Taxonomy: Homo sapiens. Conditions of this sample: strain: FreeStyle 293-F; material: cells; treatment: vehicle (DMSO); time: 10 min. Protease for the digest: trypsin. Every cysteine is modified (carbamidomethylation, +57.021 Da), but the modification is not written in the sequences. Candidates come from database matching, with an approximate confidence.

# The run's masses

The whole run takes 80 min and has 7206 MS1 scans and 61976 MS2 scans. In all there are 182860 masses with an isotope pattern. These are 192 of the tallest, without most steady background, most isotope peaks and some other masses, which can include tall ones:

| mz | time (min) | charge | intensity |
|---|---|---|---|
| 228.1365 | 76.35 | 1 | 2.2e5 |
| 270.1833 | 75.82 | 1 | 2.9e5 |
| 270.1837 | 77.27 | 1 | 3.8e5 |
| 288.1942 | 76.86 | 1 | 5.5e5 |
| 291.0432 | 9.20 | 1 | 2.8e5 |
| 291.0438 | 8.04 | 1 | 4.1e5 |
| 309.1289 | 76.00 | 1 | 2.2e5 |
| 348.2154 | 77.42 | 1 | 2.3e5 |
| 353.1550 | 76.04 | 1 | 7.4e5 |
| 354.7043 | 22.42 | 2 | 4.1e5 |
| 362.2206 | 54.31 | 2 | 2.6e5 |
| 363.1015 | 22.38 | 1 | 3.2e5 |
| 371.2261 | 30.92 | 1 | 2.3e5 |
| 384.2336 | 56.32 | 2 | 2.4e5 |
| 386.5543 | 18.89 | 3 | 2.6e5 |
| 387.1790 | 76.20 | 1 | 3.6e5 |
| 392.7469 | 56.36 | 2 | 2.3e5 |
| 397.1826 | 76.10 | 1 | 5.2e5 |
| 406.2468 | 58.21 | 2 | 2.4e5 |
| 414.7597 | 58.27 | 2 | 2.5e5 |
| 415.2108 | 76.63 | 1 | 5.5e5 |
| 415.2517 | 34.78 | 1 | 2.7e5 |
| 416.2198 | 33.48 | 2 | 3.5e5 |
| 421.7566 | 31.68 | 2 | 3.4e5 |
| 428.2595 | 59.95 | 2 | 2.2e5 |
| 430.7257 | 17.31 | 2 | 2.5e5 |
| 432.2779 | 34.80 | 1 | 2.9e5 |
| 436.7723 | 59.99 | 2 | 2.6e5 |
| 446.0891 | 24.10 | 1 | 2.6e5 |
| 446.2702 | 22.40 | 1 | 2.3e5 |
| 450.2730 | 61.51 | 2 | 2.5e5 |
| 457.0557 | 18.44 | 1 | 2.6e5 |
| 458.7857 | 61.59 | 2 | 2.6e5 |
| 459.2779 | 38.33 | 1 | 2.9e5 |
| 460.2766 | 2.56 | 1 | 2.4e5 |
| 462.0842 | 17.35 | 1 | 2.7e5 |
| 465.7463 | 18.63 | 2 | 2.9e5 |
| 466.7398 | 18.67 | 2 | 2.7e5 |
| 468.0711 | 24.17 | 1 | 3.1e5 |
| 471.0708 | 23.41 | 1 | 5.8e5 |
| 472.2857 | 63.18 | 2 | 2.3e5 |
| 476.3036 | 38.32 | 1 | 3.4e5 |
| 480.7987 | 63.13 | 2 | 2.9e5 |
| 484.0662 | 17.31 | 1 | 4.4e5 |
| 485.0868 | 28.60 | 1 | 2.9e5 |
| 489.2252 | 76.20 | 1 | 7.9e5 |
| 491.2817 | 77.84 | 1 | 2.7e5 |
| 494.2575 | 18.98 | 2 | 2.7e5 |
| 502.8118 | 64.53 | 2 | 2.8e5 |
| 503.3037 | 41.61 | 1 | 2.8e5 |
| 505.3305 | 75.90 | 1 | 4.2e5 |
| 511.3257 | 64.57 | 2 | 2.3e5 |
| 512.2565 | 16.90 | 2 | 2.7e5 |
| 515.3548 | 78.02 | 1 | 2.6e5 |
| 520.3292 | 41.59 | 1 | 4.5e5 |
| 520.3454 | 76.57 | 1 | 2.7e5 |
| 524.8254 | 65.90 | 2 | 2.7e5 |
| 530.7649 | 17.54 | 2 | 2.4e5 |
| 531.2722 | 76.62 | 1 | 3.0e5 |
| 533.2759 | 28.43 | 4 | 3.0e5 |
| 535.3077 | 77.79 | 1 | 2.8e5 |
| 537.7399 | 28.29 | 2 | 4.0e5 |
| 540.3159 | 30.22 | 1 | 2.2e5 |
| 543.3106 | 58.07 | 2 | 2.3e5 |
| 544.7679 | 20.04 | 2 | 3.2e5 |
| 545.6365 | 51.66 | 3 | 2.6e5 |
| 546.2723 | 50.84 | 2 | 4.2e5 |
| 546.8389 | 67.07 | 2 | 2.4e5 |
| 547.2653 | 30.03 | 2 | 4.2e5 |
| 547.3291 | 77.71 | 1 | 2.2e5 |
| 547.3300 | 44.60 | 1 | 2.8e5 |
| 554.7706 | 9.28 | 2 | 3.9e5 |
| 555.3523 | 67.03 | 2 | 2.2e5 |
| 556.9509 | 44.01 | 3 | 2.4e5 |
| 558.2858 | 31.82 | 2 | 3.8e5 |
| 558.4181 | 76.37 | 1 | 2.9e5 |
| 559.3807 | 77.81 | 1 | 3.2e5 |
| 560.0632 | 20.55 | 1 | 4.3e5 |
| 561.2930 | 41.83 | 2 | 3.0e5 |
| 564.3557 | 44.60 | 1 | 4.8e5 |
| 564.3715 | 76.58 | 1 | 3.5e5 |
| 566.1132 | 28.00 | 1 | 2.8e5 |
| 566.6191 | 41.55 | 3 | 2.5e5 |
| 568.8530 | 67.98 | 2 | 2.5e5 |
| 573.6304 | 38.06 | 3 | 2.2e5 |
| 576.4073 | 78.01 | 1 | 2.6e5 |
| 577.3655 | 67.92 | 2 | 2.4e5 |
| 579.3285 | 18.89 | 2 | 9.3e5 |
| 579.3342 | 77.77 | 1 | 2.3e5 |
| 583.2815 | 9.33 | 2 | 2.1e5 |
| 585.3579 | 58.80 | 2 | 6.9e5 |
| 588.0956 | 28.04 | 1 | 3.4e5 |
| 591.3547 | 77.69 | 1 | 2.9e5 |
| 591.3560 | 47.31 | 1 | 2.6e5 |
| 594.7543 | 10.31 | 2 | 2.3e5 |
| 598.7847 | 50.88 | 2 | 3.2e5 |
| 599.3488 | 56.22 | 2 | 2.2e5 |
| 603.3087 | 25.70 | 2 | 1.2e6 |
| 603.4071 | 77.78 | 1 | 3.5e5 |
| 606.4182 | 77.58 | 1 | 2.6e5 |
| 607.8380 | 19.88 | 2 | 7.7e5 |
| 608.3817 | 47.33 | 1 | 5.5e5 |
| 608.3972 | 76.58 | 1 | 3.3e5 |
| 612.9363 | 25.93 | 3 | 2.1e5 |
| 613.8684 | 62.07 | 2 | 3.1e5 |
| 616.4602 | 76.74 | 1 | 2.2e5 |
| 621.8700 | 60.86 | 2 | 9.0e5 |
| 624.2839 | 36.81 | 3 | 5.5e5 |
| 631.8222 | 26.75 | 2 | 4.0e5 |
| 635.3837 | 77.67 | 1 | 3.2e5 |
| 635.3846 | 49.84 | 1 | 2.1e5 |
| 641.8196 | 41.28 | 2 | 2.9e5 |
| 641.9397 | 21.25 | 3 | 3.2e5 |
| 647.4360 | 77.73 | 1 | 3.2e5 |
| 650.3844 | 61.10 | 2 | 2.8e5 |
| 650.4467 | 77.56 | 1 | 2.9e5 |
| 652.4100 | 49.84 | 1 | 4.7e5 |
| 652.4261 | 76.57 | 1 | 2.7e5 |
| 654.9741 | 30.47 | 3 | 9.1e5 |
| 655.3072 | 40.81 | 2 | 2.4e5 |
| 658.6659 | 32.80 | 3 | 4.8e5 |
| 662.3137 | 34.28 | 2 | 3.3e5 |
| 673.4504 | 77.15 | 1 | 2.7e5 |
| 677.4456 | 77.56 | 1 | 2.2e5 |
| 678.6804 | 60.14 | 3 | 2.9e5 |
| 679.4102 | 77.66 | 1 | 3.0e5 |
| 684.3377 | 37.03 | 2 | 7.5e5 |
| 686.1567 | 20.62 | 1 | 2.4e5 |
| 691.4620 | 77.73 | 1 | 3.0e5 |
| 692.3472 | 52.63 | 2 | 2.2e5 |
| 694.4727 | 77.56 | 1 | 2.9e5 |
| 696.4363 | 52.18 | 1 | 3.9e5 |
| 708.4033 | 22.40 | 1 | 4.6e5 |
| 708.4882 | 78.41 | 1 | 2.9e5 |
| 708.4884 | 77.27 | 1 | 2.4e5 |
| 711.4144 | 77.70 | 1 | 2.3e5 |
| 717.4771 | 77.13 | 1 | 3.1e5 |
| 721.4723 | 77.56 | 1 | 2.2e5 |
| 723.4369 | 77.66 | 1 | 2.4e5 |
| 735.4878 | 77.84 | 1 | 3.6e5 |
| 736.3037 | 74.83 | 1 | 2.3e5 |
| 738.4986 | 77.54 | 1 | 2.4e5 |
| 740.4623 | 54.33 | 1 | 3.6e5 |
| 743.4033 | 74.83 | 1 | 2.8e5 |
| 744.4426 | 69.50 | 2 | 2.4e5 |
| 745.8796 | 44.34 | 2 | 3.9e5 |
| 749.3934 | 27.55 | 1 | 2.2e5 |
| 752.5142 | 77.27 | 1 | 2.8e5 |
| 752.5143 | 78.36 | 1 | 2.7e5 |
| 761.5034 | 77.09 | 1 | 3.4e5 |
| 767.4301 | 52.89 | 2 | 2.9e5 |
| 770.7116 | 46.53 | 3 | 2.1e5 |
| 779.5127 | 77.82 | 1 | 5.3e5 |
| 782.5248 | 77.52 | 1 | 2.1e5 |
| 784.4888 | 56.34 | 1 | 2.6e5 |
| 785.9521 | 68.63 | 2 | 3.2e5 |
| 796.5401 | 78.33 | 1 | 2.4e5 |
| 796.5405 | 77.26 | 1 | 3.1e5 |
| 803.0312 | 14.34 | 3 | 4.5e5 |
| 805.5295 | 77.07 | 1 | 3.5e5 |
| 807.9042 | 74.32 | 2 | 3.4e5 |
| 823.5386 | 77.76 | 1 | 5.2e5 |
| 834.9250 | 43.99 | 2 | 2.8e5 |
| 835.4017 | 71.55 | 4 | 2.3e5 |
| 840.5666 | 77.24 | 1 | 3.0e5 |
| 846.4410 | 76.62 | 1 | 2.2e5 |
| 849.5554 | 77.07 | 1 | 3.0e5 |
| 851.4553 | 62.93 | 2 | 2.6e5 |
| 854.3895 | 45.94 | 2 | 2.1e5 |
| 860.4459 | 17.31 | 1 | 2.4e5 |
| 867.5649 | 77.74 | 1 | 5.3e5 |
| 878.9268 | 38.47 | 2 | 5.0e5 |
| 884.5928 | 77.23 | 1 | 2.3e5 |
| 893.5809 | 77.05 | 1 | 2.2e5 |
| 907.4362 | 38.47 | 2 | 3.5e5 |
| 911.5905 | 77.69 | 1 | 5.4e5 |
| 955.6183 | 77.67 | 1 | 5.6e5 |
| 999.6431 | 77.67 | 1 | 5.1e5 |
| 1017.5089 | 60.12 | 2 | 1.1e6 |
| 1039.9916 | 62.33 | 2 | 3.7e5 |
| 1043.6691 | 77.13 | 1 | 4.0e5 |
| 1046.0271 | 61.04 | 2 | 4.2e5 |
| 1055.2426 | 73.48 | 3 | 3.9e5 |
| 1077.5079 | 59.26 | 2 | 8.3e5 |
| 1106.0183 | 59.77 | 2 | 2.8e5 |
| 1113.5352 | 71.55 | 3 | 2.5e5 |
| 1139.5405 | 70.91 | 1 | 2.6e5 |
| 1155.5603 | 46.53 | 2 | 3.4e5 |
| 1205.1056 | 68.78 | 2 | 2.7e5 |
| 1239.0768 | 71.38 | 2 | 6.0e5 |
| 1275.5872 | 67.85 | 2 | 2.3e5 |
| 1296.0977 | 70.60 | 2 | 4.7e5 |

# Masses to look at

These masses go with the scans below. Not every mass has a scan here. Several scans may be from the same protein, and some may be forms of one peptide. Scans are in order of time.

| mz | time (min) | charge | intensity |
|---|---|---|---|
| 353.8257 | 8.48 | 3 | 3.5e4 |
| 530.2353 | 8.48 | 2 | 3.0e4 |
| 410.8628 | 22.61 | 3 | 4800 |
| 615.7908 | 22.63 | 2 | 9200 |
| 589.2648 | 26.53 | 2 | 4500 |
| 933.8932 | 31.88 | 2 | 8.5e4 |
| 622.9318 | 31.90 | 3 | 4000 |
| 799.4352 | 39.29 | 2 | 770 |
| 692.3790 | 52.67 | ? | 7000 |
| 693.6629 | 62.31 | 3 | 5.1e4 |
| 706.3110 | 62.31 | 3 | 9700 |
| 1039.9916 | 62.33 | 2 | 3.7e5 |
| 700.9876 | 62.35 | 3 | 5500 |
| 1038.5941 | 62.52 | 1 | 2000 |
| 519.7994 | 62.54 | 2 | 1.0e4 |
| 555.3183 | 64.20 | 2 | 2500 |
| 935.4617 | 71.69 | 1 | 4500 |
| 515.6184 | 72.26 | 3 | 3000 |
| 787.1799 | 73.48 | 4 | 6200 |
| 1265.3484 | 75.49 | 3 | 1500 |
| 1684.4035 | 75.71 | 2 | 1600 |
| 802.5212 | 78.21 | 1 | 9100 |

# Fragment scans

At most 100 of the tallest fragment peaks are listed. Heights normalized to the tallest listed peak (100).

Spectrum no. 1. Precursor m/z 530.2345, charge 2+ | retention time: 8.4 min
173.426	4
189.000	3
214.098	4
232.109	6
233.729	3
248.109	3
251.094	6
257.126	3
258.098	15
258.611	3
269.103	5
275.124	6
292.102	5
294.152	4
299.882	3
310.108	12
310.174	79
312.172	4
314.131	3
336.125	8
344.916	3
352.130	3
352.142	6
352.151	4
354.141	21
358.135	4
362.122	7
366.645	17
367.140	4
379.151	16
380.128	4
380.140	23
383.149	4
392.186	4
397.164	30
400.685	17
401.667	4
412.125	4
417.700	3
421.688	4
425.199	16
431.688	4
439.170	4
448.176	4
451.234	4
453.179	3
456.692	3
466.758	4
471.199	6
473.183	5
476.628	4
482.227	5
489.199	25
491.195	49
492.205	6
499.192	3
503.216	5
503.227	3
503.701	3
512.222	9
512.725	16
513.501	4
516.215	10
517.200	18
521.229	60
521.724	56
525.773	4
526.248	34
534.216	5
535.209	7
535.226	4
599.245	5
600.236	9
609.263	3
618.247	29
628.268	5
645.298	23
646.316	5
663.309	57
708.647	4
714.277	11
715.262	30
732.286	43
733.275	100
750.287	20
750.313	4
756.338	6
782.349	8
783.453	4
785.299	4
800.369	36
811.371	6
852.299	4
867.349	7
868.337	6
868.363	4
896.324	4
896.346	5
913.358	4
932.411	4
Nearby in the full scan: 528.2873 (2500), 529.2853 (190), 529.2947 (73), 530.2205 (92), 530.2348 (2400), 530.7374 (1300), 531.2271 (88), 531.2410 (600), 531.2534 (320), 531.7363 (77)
Interpretation: QMHHTDYK [firm]
Source protein: Glucagon receptor (GCGR, P47871)
Ion assignments:
b6-NH3+	733.28
y2+	310.17
p-H2O++	521.23
y5+	663.31
p-NH3++	521.72
int HHTD	491.20
b6-H2O+	732.29
y6+	800.37
y4+	526.25
b3+	397.16
b5-NH3+	618.25
y5-H2O+	645.30
b3-NH3+	380.14
int HTD	354.14
b6+	750.29
b4-NH3+	517.20
y6++	400.69
b6-H2O++	366.65
b3-H2O+	379.15
y3+	425.20
b4-H2O+	516.22
y6-H2O+	782.35
a2+	232.11
int HH	275.12
b4+	534.22
int MH	269.10
b7-H2O++	448.18
b6-NH3++	367.14
b7-NH3+	896.32
b7+	913.36
b4-H2O++	258.61

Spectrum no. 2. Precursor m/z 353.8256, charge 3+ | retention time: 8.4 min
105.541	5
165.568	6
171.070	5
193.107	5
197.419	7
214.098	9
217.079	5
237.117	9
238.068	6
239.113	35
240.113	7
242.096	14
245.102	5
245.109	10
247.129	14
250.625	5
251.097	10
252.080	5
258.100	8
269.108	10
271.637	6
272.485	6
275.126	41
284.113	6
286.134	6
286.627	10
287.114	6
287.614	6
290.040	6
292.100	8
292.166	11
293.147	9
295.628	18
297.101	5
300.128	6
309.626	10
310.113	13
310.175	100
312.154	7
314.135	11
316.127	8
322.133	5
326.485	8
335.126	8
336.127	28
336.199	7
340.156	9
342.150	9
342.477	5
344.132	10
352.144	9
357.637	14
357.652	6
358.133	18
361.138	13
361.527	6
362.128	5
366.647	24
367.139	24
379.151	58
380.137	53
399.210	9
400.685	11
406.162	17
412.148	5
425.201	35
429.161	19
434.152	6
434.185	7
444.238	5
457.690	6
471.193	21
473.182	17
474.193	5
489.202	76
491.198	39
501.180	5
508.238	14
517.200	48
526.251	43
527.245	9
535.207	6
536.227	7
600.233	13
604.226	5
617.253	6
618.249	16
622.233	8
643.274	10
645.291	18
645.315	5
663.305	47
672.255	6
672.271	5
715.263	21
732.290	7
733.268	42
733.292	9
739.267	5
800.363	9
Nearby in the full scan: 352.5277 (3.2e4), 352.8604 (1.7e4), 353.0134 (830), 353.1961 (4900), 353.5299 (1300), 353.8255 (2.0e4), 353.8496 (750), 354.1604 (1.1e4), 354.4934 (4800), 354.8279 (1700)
The same neutral mass as scan 1, in a different charge state and at about the same time. The peaks in common include that scan's y2+, y3+, y4+, y5+, y6+ and y6++.
Interpretation: QMHHTDYK [firm]
Source protein: Glucagon receptor (GCGR, P47871)
Ion assignments:
y2+	310.18
b3-H2O+	379.15
b3-NH3+	380.14
b4-NH3+	517.20
y5+	663.31
y4+	526.25
b6-NH3+	733.27
int HH	275.13
int HHTD	491.20
y3+	425.20
int HT	239.11
b6-H2O++	366.65
b6-NH3++	367.14
y5-H2O+	645.29
int MHH	406.16
b5-NH3+	618.25
int HH-CO	247.13
y4-H2O+	508.24
b2-H2O+	242.10
y6++	400.69
y2-H2O+	292.17
b5-NH3++	309.63
int MH	269.11
y2-NH3+	293.15
y6+	800.36
b6-H2O+	732.29
y7-NH3++	457.69
b5-H2O+	617.25
int TD	217.08

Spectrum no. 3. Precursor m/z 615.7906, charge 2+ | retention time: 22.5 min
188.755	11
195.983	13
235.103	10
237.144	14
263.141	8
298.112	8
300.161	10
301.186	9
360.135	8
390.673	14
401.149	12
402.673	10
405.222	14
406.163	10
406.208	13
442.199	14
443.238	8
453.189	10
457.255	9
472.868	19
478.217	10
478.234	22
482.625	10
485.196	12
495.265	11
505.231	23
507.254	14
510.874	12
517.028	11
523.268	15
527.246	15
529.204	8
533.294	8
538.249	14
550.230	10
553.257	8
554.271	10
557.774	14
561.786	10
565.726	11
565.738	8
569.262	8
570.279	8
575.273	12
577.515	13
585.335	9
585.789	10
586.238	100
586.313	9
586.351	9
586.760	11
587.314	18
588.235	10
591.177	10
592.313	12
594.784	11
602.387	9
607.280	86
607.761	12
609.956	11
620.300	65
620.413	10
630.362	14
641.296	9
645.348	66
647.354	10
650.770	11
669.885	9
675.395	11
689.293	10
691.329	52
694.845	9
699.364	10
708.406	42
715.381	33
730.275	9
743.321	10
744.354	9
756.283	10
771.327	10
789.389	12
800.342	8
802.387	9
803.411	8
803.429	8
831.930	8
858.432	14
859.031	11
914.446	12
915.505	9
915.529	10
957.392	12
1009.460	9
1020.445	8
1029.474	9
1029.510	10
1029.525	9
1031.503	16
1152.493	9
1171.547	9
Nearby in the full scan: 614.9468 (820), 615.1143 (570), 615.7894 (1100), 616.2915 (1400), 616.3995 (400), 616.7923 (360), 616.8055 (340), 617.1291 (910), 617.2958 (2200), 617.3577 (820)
Interpretation: RCGPDGQWVR [good]
Source protein: Glucagon receptor (GCGR, P47871)
Ion assignments:
b5+	586.24
p-NH3++	607.28
y5+	645.35
y8+	914.45
b8+	957.39
b7+	771.33
a7+	743.32
y3-NH3+	443.24

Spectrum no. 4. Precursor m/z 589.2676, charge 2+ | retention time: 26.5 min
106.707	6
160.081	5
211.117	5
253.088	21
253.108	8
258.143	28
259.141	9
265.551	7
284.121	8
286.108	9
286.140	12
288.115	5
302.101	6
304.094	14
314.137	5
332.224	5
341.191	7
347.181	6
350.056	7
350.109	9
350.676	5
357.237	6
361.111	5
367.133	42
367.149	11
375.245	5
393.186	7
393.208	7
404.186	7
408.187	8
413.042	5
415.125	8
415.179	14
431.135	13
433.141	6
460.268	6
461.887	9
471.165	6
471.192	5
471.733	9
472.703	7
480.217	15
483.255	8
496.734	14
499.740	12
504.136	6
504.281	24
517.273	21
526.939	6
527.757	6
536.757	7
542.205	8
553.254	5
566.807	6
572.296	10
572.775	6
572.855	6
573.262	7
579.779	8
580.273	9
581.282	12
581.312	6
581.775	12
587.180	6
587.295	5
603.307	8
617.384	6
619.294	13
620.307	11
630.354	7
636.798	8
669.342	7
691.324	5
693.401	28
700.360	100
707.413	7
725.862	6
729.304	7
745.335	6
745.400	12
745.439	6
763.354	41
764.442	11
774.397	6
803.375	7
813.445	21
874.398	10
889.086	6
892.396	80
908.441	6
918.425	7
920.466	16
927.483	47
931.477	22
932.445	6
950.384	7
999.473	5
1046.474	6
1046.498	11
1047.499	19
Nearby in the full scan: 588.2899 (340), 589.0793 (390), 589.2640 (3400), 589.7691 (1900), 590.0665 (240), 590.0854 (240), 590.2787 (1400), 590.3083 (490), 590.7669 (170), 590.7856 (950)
Interpretation: MDGEEIEVQK [speculative]
Source protein: Glucagon receptor (GCGR, P47871), if the peptide is right
Ion assignments:
y2-NH3+	258.14
y8+	931.48
b3+	304.09
y6+	745.40
y9+	1046.50
p-H2O++	580.27
b4-H2O+	415.13
b4+	433.14

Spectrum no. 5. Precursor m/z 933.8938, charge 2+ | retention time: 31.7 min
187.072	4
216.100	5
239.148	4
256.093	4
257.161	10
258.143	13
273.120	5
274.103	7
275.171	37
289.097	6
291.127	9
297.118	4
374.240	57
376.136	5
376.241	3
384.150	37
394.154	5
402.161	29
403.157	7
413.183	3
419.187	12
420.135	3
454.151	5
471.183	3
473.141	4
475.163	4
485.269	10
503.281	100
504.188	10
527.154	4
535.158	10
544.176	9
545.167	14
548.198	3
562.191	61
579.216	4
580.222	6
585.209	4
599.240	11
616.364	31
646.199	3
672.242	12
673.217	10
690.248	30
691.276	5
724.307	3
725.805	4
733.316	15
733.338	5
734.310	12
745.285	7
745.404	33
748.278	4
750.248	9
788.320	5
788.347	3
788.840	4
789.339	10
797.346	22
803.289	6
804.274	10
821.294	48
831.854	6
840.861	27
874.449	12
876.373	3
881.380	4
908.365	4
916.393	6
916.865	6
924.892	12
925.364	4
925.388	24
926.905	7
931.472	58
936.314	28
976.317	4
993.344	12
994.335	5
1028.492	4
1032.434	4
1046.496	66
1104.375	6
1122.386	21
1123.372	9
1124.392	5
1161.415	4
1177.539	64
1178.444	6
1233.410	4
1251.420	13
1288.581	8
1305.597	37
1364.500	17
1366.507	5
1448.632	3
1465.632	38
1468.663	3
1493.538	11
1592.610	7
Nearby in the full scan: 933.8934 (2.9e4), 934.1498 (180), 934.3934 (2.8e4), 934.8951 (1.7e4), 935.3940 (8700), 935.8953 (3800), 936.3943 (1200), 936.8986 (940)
Interpretation: DASQCQMDGEEIEVQK [firm]
Source protein: Glucagon receptor (GCGR, P47871)
Ion assignments:
y4+	503.28
y9+	1046.50
y10+	1177.54
b5+	562.19
y8+	931.47
y3+	374.24
b7+	821.29
y12+	1465.63
b4-H2O+	384.15
y2+	275.17
y11+	1305.60
y6+	745.40
y5+	616.36
b6+	690.25
b4+	402.16
b8+	936.31
y14++	840.86
p-NH3++	925.39
y13++	797.35
b10+	1122.39
b12+	1364.50
y12++	733.32
b5-NH3+	545.17
y2-NH3+	258.14
b11+	1251.42
b6-H2O+	672.24
p-H2O++	924.89
y7+	874.45
b9+	993.34
b13+	1493.54
b6-NH3+	673.22
y2-H2O+	257.16
y4-H2O+	485.27
int SQCQ	504.19
b5-H2O+	544.18
y11-NH3+	1288.58
b14+	1592.61
b3+	274.10
int QC	289.10
y14-H2O++	831.85
b10-H2O+	1104.38
y13-NH3++	788.84
b11-H2O+	1233.41
b3-H2O+	256.09
y9-H2O+	1028.49
b9-NH3+	976.32
b2+	187.07
y13-H2O++	788.35
y12-H2O++	724.31
y15++	876.37
int CQM	420.14

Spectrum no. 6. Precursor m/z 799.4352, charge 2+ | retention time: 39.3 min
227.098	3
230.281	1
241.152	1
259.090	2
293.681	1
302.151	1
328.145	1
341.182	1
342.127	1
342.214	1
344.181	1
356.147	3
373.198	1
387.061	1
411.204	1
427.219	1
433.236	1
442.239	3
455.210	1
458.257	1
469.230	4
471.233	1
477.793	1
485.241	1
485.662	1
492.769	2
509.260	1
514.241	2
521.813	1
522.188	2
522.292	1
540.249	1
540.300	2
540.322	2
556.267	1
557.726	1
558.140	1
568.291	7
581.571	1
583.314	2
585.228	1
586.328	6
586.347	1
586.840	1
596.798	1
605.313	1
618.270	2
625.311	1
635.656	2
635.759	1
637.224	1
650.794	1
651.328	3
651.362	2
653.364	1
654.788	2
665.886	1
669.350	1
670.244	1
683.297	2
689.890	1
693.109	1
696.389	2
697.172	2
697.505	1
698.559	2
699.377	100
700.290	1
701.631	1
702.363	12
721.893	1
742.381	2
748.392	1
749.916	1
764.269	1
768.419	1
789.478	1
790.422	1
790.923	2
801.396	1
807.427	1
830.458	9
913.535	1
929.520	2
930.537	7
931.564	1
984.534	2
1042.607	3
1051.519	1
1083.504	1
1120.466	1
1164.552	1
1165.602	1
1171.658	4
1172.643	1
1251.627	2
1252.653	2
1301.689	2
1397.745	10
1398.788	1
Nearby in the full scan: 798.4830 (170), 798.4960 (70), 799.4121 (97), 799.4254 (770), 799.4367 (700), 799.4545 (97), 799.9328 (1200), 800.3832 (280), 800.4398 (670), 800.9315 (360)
Interpretation: TVPEELVKPEELSK [firm]
Source protein: Pre-mRNA-processing factor 19 (PRPF19, Q9UMS4)
Ion assignments:
y12++	699.38
y6+	702.36
y12+	1397.75
y7+	830.46
y10++	586.33
int PEEL	469.23
y10+	1171.66
y9+	1042.61
int PEE	356.15
b6-H2O+	651.33
y8+	929.52
int PEELVK	696.39
p-NH3++	790.92
b11+	1251.63
int EE	259.09
b5+	556.27
b7+	768.42
b4+	427.22
y4-H2O+	458.26
y9++	521.81
y5+	605.31
int VPEE	455.21
p-H2O++	790.42
b6+	669.35

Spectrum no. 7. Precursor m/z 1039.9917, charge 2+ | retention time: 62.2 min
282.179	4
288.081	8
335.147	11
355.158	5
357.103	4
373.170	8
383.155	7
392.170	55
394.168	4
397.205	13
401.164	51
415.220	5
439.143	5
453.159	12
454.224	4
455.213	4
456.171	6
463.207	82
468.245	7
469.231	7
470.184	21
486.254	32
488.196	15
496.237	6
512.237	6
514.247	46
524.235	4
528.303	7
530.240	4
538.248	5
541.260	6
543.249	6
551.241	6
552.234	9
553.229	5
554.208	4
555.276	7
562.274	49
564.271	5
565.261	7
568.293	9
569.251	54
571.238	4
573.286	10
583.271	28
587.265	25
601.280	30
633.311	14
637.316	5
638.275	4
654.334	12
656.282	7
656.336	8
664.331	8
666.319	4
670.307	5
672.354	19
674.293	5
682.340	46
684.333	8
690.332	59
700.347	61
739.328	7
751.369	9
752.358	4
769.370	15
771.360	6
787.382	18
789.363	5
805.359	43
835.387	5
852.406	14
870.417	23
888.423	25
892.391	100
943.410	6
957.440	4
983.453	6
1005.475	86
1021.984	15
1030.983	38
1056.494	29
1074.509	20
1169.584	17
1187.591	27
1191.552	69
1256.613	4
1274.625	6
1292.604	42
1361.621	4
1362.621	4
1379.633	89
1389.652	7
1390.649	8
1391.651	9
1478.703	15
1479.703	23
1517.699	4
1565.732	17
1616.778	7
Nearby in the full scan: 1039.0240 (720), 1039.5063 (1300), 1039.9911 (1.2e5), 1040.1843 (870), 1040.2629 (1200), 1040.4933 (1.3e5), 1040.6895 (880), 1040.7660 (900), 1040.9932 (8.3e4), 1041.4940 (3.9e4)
Interpretation: IGDDLSVSTWLSDGAVAGCR [firm]
Source protein: Glucagon receptor (GCGR, P47871)
Ion assignments:
y9+	892.39
y13+	1379.63
y10+	1005.48
y4+	463.21
y11+	1191.55
b7+	700.35
y7+	690.33
y3+	392.17
b4+	401.16
y5+	562.27
b5+	514.25
b7-H2O+	682.34
y8+	805.36
y12+	1292.60
p-H2O++	1030.98
a5+	486.25
b6+	601.28
b10-H2O+	1056.49
b6-H2O+	583.27
b11+	1187.59
b9+	888.42
y14+ 13C	1479.70
b9-H2O+	870.42
b10+	1074.51
a7+	672.35
b8+	787.38
b11-H2O+	1169.58
y15+	1565.73
b8-H2O+	769.37
y14+	1478.70
y6+	633.31
y2+	335.15
a6+	573.29
b13+ 13C2	1391.65
b13+ 13C	1390.65
a4+	373.17
int GDD	288.08
b16+	1616.78
b4-H2O+	383.16
b13+	1389.65
b12+	1274.63
b5-H2O+	496.24
y19++	983.45
int DLSV	415.22
b12-H2O+	1256.61
y13-NH3+	1362.62
b15+	1517.70
y13-H2O+	1361.62

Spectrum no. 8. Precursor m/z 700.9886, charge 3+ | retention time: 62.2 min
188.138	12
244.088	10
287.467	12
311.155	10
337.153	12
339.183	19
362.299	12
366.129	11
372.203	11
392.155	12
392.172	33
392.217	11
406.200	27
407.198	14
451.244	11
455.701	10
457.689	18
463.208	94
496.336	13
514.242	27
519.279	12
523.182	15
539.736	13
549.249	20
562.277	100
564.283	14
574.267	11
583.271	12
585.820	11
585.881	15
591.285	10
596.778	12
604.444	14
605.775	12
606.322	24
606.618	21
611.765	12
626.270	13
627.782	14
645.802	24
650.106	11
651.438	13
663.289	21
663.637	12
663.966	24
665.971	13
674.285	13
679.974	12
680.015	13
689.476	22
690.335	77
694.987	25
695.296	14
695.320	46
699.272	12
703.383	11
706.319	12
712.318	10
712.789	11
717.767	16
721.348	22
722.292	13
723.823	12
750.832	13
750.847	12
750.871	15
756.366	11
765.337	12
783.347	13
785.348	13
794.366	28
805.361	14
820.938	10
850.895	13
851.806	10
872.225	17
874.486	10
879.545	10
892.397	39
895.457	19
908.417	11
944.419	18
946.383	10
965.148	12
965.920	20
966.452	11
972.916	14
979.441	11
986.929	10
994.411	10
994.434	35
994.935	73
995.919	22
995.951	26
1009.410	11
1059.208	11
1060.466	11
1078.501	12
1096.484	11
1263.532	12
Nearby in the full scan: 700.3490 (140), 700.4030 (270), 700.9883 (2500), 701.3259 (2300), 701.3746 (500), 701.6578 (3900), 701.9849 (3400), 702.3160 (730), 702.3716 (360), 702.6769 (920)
Interpretation: not identified

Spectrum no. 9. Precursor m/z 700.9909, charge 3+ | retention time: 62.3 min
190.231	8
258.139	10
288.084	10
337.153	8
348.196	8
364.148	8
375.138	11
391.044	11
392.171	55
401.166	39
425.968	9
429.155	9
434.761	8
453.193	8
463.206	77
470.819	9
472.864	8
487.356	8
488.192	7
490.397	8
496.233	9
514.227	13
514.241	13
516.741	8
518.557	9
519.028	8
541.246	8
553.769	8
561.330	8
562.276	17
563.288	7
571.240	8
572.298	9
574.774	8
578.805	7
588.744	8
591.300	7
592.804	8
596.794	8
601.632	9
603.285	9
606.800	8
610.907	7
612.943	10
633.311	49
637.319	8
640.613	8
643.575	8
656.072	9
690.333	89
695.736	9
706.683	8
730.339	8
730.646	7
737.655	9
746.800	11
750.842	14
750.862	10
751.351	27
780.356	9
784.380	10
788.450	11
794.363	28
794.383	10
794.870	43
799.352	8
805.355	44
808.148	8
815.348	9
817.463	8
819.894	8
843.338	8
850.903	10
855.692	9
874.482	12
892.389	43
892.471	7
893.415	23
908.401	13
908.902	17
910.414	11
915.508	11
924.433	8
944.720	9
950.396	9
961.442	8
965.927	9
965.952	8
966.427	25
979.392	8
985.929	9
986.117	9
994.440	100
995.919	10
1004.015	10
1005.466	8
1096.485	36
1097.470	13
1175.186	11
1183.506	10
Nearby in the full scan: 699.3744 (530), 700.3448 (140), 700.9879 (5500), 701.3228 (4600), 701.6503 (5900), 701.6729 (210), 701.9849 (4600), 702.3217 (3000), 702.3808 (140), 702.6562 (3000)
Interpretation: no confident match

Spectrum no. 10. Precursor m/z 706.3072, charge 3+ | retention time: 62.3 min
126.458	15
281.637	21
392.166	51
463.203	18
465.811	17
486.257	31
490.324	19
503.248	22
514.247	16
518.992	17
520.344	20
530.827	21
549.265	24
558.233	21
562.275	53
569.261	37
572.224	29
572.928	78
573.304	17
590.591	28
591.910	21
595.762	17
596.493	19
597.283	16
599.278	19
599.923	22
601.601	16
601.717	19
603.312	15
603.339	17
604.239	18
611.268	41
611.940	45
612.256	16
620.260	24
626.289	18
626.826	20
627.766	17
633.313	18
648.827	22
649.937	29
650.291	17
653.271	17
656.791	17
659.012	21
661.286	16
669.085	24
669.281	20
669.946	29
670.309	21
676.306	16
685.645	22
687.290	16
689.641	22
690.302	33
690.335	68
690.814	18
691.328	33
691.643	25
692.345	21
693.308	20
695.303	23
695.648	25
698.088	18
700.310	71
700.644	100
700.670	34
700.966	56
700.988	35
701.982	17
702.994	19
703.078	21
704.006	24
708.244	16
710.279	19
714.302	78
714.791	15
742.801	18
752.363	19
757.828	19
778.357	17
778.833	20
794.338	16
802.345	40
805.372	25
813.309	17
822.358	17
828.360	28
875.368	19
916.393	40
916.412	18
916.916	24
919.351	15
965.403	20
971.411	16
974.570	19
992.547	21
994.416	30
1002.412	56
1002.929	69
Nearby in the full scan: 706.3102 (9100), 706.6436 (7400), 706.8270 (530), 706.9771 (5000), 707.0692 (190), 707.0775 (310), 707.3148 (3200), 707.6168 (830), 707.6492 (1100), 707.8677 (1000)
Interpretation: not identified

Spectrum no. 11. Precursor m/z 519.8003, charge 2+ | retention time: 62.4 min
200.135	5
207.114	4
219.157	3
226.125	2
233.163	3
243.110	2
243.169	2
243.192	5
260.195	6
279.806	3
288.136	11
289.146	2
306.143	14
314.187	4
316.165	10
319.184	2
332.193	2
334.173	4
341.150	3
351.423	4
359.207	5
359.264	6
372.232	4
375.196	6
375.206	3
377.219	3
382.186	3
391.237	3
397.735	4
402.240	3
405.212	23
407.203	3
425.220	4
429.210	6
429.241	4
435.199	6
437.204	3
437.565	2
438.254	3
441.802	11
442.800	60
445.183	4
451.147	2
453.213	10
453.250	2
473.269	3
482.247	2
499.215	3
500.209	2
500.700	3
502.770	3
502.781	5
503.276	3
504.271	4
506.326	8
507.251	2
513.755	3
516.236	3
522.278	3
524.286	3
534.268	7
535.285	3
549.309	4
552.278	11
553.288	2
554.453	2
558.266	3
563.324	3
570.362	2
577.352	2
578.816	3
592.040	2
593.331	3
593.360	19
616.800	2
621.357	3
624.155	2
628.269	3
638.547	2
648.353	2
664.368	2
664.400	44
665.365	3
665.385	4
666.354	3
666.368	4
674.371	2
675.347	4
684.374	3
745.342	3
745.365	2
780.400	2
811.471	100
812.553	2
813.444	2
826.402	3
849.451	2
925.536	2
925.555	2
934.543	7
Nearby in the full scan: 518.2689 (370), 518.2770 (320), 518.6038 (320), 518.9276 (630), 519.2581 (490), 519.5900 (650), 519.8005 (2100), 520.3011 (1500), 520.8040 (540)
Interpretation: NLFASFVLK [firm]
Source protein: Glucagon receptor (GCGR, P47871)
Ion assignments:
y7+	811.47
y6+	664.40
int ASFV	405.21
y5+	593.36
int FAS	306.14
int SFV-H2O	316.17
int FASF	453.21
y4+	506.33
y2+	260.20
y3+	359.26
b4-NH3+	429.21
int SFV	334.17
b5-NH3+	516.24
b3+	375.21
y2-NH3+	243.17
int LFA	332.19

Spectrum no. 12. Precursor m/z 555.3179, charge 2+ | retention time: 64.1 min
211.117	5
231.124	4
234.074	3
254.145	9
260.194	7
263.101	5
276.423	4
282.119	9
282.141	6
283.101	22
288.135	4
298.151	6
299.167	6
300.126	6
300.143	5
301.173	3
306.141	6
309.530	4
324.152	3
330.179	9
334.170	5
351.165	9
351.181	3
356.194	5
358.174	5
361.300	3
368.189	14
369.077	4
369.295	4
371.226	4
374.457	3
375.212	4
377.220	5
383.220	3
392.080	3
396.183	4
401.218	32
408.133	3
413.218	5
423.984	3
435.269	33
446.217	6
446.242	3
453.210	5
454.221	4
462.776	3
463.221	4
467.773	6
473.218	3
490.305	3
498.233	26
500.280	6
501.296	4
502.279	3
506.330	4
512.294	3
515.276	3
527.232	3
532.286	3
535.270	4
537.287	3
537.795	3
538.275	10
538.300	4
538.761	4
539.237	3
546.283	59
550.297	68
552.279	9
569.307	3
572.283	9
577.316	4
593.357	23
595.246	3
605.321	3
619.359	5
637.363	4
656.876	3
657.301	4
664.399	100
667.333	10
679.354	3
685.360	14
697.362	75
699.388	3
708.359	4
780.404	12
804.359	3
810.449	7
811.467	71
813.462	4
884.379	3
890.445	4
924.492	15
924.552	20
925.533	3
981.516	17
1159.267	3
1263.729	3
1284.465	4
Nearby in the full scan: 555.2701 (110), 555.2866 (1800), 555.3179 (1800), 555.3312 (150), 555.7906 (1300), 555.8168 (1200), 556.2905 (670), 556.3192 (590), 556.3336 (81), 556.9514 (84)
Against scan 11, the neutral mass is about 71.04 Da heavier. Shared peaks include scan 11's y2+, y4+, y5+, y6+ and y7+. Moved by the same mass: scan 11's b3+ to 446.24 (b4+ here).
Interpretation: ANLFASFVLK [firm]
Source protein: Glucagon receptor (GCGR, P47871)
Ion assignments:
y6+	664.40
y7+	811.47
y5+	593.36
y8+	924.55
y2+	260.19
b3-NH3+	282.14
b3+	299.17
int FAS	306.14
int FASF	453.21
y4+	506.33
b4+	446.24
y8++	462.78

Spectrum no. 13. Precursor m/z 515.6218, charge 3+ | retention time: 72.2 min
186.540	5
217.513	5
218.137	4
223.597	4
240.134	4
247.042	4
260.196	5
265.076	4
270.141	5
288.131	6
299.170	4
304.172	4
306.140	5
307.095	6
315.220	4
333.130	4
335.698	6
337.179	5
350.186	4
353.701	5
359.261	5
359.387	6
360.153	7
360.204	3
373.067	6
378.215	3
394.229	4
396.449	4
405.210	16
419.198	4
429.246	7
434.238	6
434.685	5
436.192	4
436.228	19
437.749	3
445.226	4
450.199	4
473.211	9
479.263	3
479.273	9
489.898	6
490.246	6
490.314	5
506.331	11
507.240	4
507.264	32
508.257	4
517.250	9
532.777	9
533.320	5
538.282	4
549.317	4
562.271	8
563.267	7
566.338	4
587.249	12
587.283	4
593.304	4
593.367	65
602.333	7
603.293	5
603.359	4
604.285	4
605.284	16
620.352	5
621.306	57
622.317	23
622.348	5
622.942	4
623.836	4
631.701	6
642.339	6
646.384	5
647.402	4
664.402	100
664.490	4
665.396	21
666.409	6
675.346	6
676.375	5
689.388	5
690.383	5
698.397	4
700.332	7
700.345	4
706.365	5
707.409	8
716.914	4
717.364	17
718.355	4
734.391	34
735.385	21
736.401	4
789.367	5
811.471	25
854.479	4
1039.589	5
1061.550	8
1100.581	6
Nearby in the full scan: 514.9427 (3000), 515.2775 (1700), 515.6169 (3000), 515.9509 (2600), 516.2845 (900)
Relative to scan 12, this peptide measures about 435.22 Da heavier. The peaks in common include that scan's y2+, y4+, y5+, y6+ and y7+. Moved by the same mass: scan 12's b3+ to 734.39 (b7+ here).
Interpretation: NAIHANLFASFVLK [firm]
Source protein: Glucagon receptor (GCGR, P47871)
Ion assignments:
y6+	664.40
y5+	593.37
b6+	621.31
b7+	734.39
b5+	507.26
y7+	811.47
b4+	436.23
b7-NH3+	717.36
int ASFV	405.21
y4+	506.33
a5+	479.27
y3+	359.26
y6-H2O+	646.38
b6-H2O+	603.29
y2+	260.20
b3+	299.17
b4-NH3+	419.20
b6-NH3+	604.29

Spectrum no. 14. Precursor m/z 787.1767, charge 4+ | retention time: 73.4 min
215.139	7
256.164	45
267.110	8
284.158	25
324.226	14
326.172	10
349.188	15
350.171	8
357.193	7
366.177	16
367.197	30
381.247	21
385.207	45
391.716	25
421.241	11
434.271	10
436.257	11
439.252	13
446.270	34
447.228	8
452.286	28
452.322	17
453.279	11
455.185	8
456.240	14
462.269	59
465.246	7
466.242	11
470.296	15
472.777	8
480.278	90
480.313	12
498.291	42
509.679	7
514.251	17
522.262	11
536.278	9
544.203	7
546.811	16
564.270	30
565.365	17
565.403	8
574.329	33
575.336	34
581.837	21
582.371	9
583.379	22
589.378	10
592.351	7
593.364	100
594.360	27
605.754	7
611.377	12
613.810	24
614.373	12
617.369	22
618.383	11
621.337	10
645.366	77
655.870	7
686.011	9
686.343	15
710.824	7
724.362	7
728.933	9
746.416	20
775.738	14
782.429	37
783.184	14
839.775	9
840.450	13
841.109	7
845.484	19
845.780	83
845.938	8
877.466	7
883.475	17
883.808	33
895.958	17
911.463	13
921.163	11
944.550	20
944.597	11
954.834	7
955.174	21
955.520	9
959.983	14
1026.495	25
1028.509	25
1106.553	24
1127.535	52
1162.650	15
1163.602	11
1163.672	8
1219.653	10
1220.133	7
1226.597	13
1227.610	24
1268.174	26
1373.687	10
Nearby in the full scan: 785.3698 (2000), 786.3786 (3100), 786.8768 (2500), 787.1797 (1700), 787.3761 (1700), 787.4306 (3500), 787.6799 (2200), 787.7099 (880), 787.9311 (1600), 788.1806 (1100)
Interpretation: S[Dehydrated]TLTLIPLLGVHEVVFAFVTDEHAQGTLR [fair] / STLT[Dehydrated]LIPLLGVHEVVFAFVTDEHAQGTLR [speculative] / ST[Dehydrated]LTLIPLLGVHEVVFAFVTDEHAQGTLR [speculative]
The doubt is over which residue is modified.
Source protein: Glucagon receptor (GCGR, P47871)
Ion assignments for the first candidate:
b6-H2O+	593.36
b5-H2O+	480.28
y23+++	845.78
y6+	645.37
y10+	1127.54
b4+	385.21
a3+	256.16
b5+	498.29
y7+	782.43
y4+	446.27
y24+++ 13C	883.81
y5+	574.33
y10++	564.27
b4-H2O+	367.20
y23++	1268.17
b3+	284.16
y9+	1026.50
y18++	1028.51
y7++	391.72
y20++	1106.55
y11++	613.81
a6+	583.38
int PLLG	381.25
y24+++	883.48
int VHE	366.18
y18+++ 13C	686.34
a5+	470.30
y21+++	775.74
y17++	959.98
y8++	456.24
int LIP	324.23
y8+	911.46
y11+	1226.60
b6+	611.38
int PLLGV	480.31
b12++	614.37
y25+++	921.16
y12+	1373.69
y22++	1219.65
y18+++	686.01
y8-H2O++	447.23
y15++	845.94
int TL	215.14
int VHEV	465.25

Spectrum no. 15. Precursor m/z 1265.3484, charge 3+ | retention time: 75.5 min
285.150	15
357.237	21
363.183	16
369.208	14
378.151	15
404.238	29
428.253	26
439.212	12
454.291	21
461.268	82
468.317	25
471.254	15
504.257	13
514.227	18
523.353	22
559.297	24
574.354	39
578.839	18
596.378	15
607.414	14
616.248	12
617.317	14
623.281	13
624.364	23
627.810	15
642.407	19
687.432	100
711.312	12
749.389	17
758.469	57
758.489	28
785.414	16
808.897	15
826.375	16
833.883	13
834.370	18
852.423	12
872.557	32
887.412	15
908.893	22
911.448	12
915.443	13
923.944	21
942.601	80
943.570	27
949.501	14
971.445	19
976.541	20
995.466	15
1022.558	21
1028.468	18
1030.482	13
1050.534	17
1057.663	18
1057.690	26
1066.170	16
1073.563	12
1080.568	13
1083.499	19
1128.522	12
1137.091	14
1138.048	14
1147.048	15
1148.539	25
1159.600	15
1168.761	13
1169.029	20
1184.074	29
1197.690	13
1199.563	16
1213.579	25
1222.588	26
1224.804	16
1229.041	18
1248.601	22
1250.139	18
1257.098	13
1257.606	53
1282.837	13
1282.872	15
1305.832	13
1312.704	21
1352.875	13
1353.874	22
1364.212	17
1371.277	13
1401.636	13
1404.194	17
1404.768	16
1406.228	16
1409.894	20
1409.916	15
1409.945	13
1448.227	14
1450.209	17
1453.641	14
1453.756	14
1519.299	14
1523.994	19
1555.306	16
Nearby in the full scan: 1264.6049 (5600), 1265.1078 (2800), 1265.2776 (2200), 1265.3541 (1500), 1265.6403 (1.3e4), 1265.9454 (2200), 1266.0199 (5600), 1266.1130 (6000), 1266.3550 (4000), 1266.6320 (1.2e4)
Interpretation: EVAKMYSSFQVMYTVGYSLSLGALLLALAILGGLSK [good]
Source protein: Glucagon receptor (GCGR, P47871)
Ion assignments:
y7+	687.43
y5+	461.27
y10+	942.60
y8+	758.47
y6+	574.35
b21-H2O++	1184.07
b4+	428.25
b5+	559.30
b23-NH3++	1248.60
y14+ 13C	1353.87
y15+	1409.92
b27-NH3++	1453.76
y14+	1352.88
y12+	1168.76
b23++	1257.10
b12+	1401.64
b16++	911.45

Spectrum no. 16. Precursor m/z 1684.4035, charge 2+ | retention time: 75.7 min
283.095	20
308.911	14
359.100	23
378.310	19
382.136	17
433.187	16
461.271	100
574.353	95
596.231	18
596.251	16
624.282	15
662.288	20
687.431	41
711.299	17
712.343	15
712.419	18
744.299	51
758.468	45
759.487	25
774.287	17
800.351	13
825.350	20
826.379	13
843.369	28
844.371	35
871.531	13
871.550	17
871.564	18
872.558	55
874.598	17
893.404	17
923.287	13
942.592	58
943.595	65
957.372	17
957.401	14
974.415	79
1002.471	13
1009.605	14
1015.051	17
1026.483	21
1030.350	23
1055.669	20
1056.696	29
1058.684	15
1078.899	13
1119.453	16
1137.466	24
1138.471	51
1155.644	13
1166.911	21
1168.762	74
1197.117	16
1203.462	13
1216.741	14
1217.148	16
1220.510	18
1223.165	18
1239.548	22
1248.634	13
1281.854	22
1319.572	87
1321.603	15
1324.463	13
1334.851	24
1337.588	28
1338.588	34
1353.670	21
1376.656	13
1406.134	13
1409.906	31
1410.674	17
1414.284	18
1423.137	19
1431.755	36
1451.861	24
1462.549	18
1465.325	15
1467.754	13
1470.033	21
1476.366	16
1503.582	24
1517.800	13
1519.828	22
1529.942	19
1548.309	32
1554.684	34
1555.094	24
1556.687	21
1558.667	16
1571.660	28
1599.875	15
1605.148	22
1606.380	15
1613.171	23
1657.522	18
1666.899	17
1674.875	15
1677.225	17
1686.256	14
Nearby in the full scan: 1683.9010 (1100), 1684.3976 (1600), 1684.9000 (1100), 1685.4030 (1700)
Interpretation: MYSSFQVMYTVGYSLSLGALLLALAILGGLSK selected as M+1 [firm]
Source protein: Glucagon receptor (GCGR, P47871)
Ion assignments:
y5+	461.27
y6+	574.35
b11-H2O+	1319.57
b8+	974.42
y12+	1168.76
y10+ 13C	943.60
y10+	942.59
b6+	744.30
b9+ 13C	1138.47
y8+	758.47
y7+	687.43
b7+ 13C	844.37
b11+ 13C	1338.59
y15+	1409.91
b7+	843.37
b11+	1337.59
y14-H2O+	1334.85
b9+	1137.47
y13+	1281.85
b7-H2O+	825.35
y11+	1055.67
y9+	871.56
b10-H2O+	1220.51
b8-NH3+	957.37
b3+	382.14
b9-H2O+	1119.45
p-H2O++	1674.88

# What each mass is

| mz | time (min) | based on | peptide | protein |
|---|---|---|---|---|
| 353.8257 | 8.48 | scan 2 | QMHHTDYK | GCGR |
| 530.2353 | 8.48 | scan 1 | QMHHTDYK | GCGR |
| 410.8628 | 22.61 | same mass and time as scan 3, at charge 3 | RCGPDGQWVR | GCGR |
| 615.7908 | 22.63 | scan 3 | RCGPDGQWVR | GCGR |
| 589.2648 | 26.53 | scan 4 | MDGEEIEVQK (only a guess) | GCGR, if the peptide is right |
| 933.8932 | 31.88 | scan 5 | DASQCQMDGEEIEVQK | GCGR |
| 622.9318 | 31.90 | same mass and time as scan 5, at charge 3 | DASQCQMDGEEIEVQK | GCGR |
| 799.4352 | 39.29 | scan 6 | TVPEELVKPEELSK | PRPF19 |
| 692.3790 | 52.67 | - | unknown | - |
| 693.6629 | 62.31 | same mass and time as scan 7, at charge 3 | IGDDLSVSTWLSDGAVAGCR | GCGR |
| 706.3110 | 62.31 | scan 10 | unknown | - |
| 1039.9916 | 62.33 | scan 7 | IGDDLSVSTWLSDGAVAGCR | GCGR |
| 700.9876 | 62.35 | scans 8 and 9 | unknown | - |
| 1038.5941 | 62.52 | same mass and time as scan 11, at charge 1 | NLFASFVLK | GCGR |
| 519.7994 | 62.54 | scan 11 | NLFASFVLK | GCGR |
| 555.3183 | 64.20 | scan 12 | ANLFASFVLK | GCGR |
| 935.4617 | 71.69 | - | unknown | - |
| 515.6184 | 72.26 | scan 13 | NAIHANLFASFVLK | GCGR |
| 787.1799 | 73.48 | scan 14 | S[Dehydrated]TLTLIPLLGVHEVVFAFVTDEHAQGTLR (site uncertain) | GCGR |
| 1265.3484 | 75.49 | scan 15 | EVAKMYSSFQVMYTVGYSLSLGALLLALAILGGLSK | GCGR |
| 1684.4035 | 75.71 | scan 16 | MYSSFQVMYTVGYSLSLGALLLALAILGGLSK selected as M+1 | GCGR |
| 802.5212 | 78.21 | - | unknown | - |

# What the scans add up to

- Scans 1, 2, 3, 5, 7, 11, 12, 13, 14, 15 and 16: 10 peptides of Glucagon receptor (GCGR, P47871). These scans cover residues 99-108, 117-168, 174-187, 206-225, 337-344 and 350-378 of its 477 residues. Scan 4 may belong here too.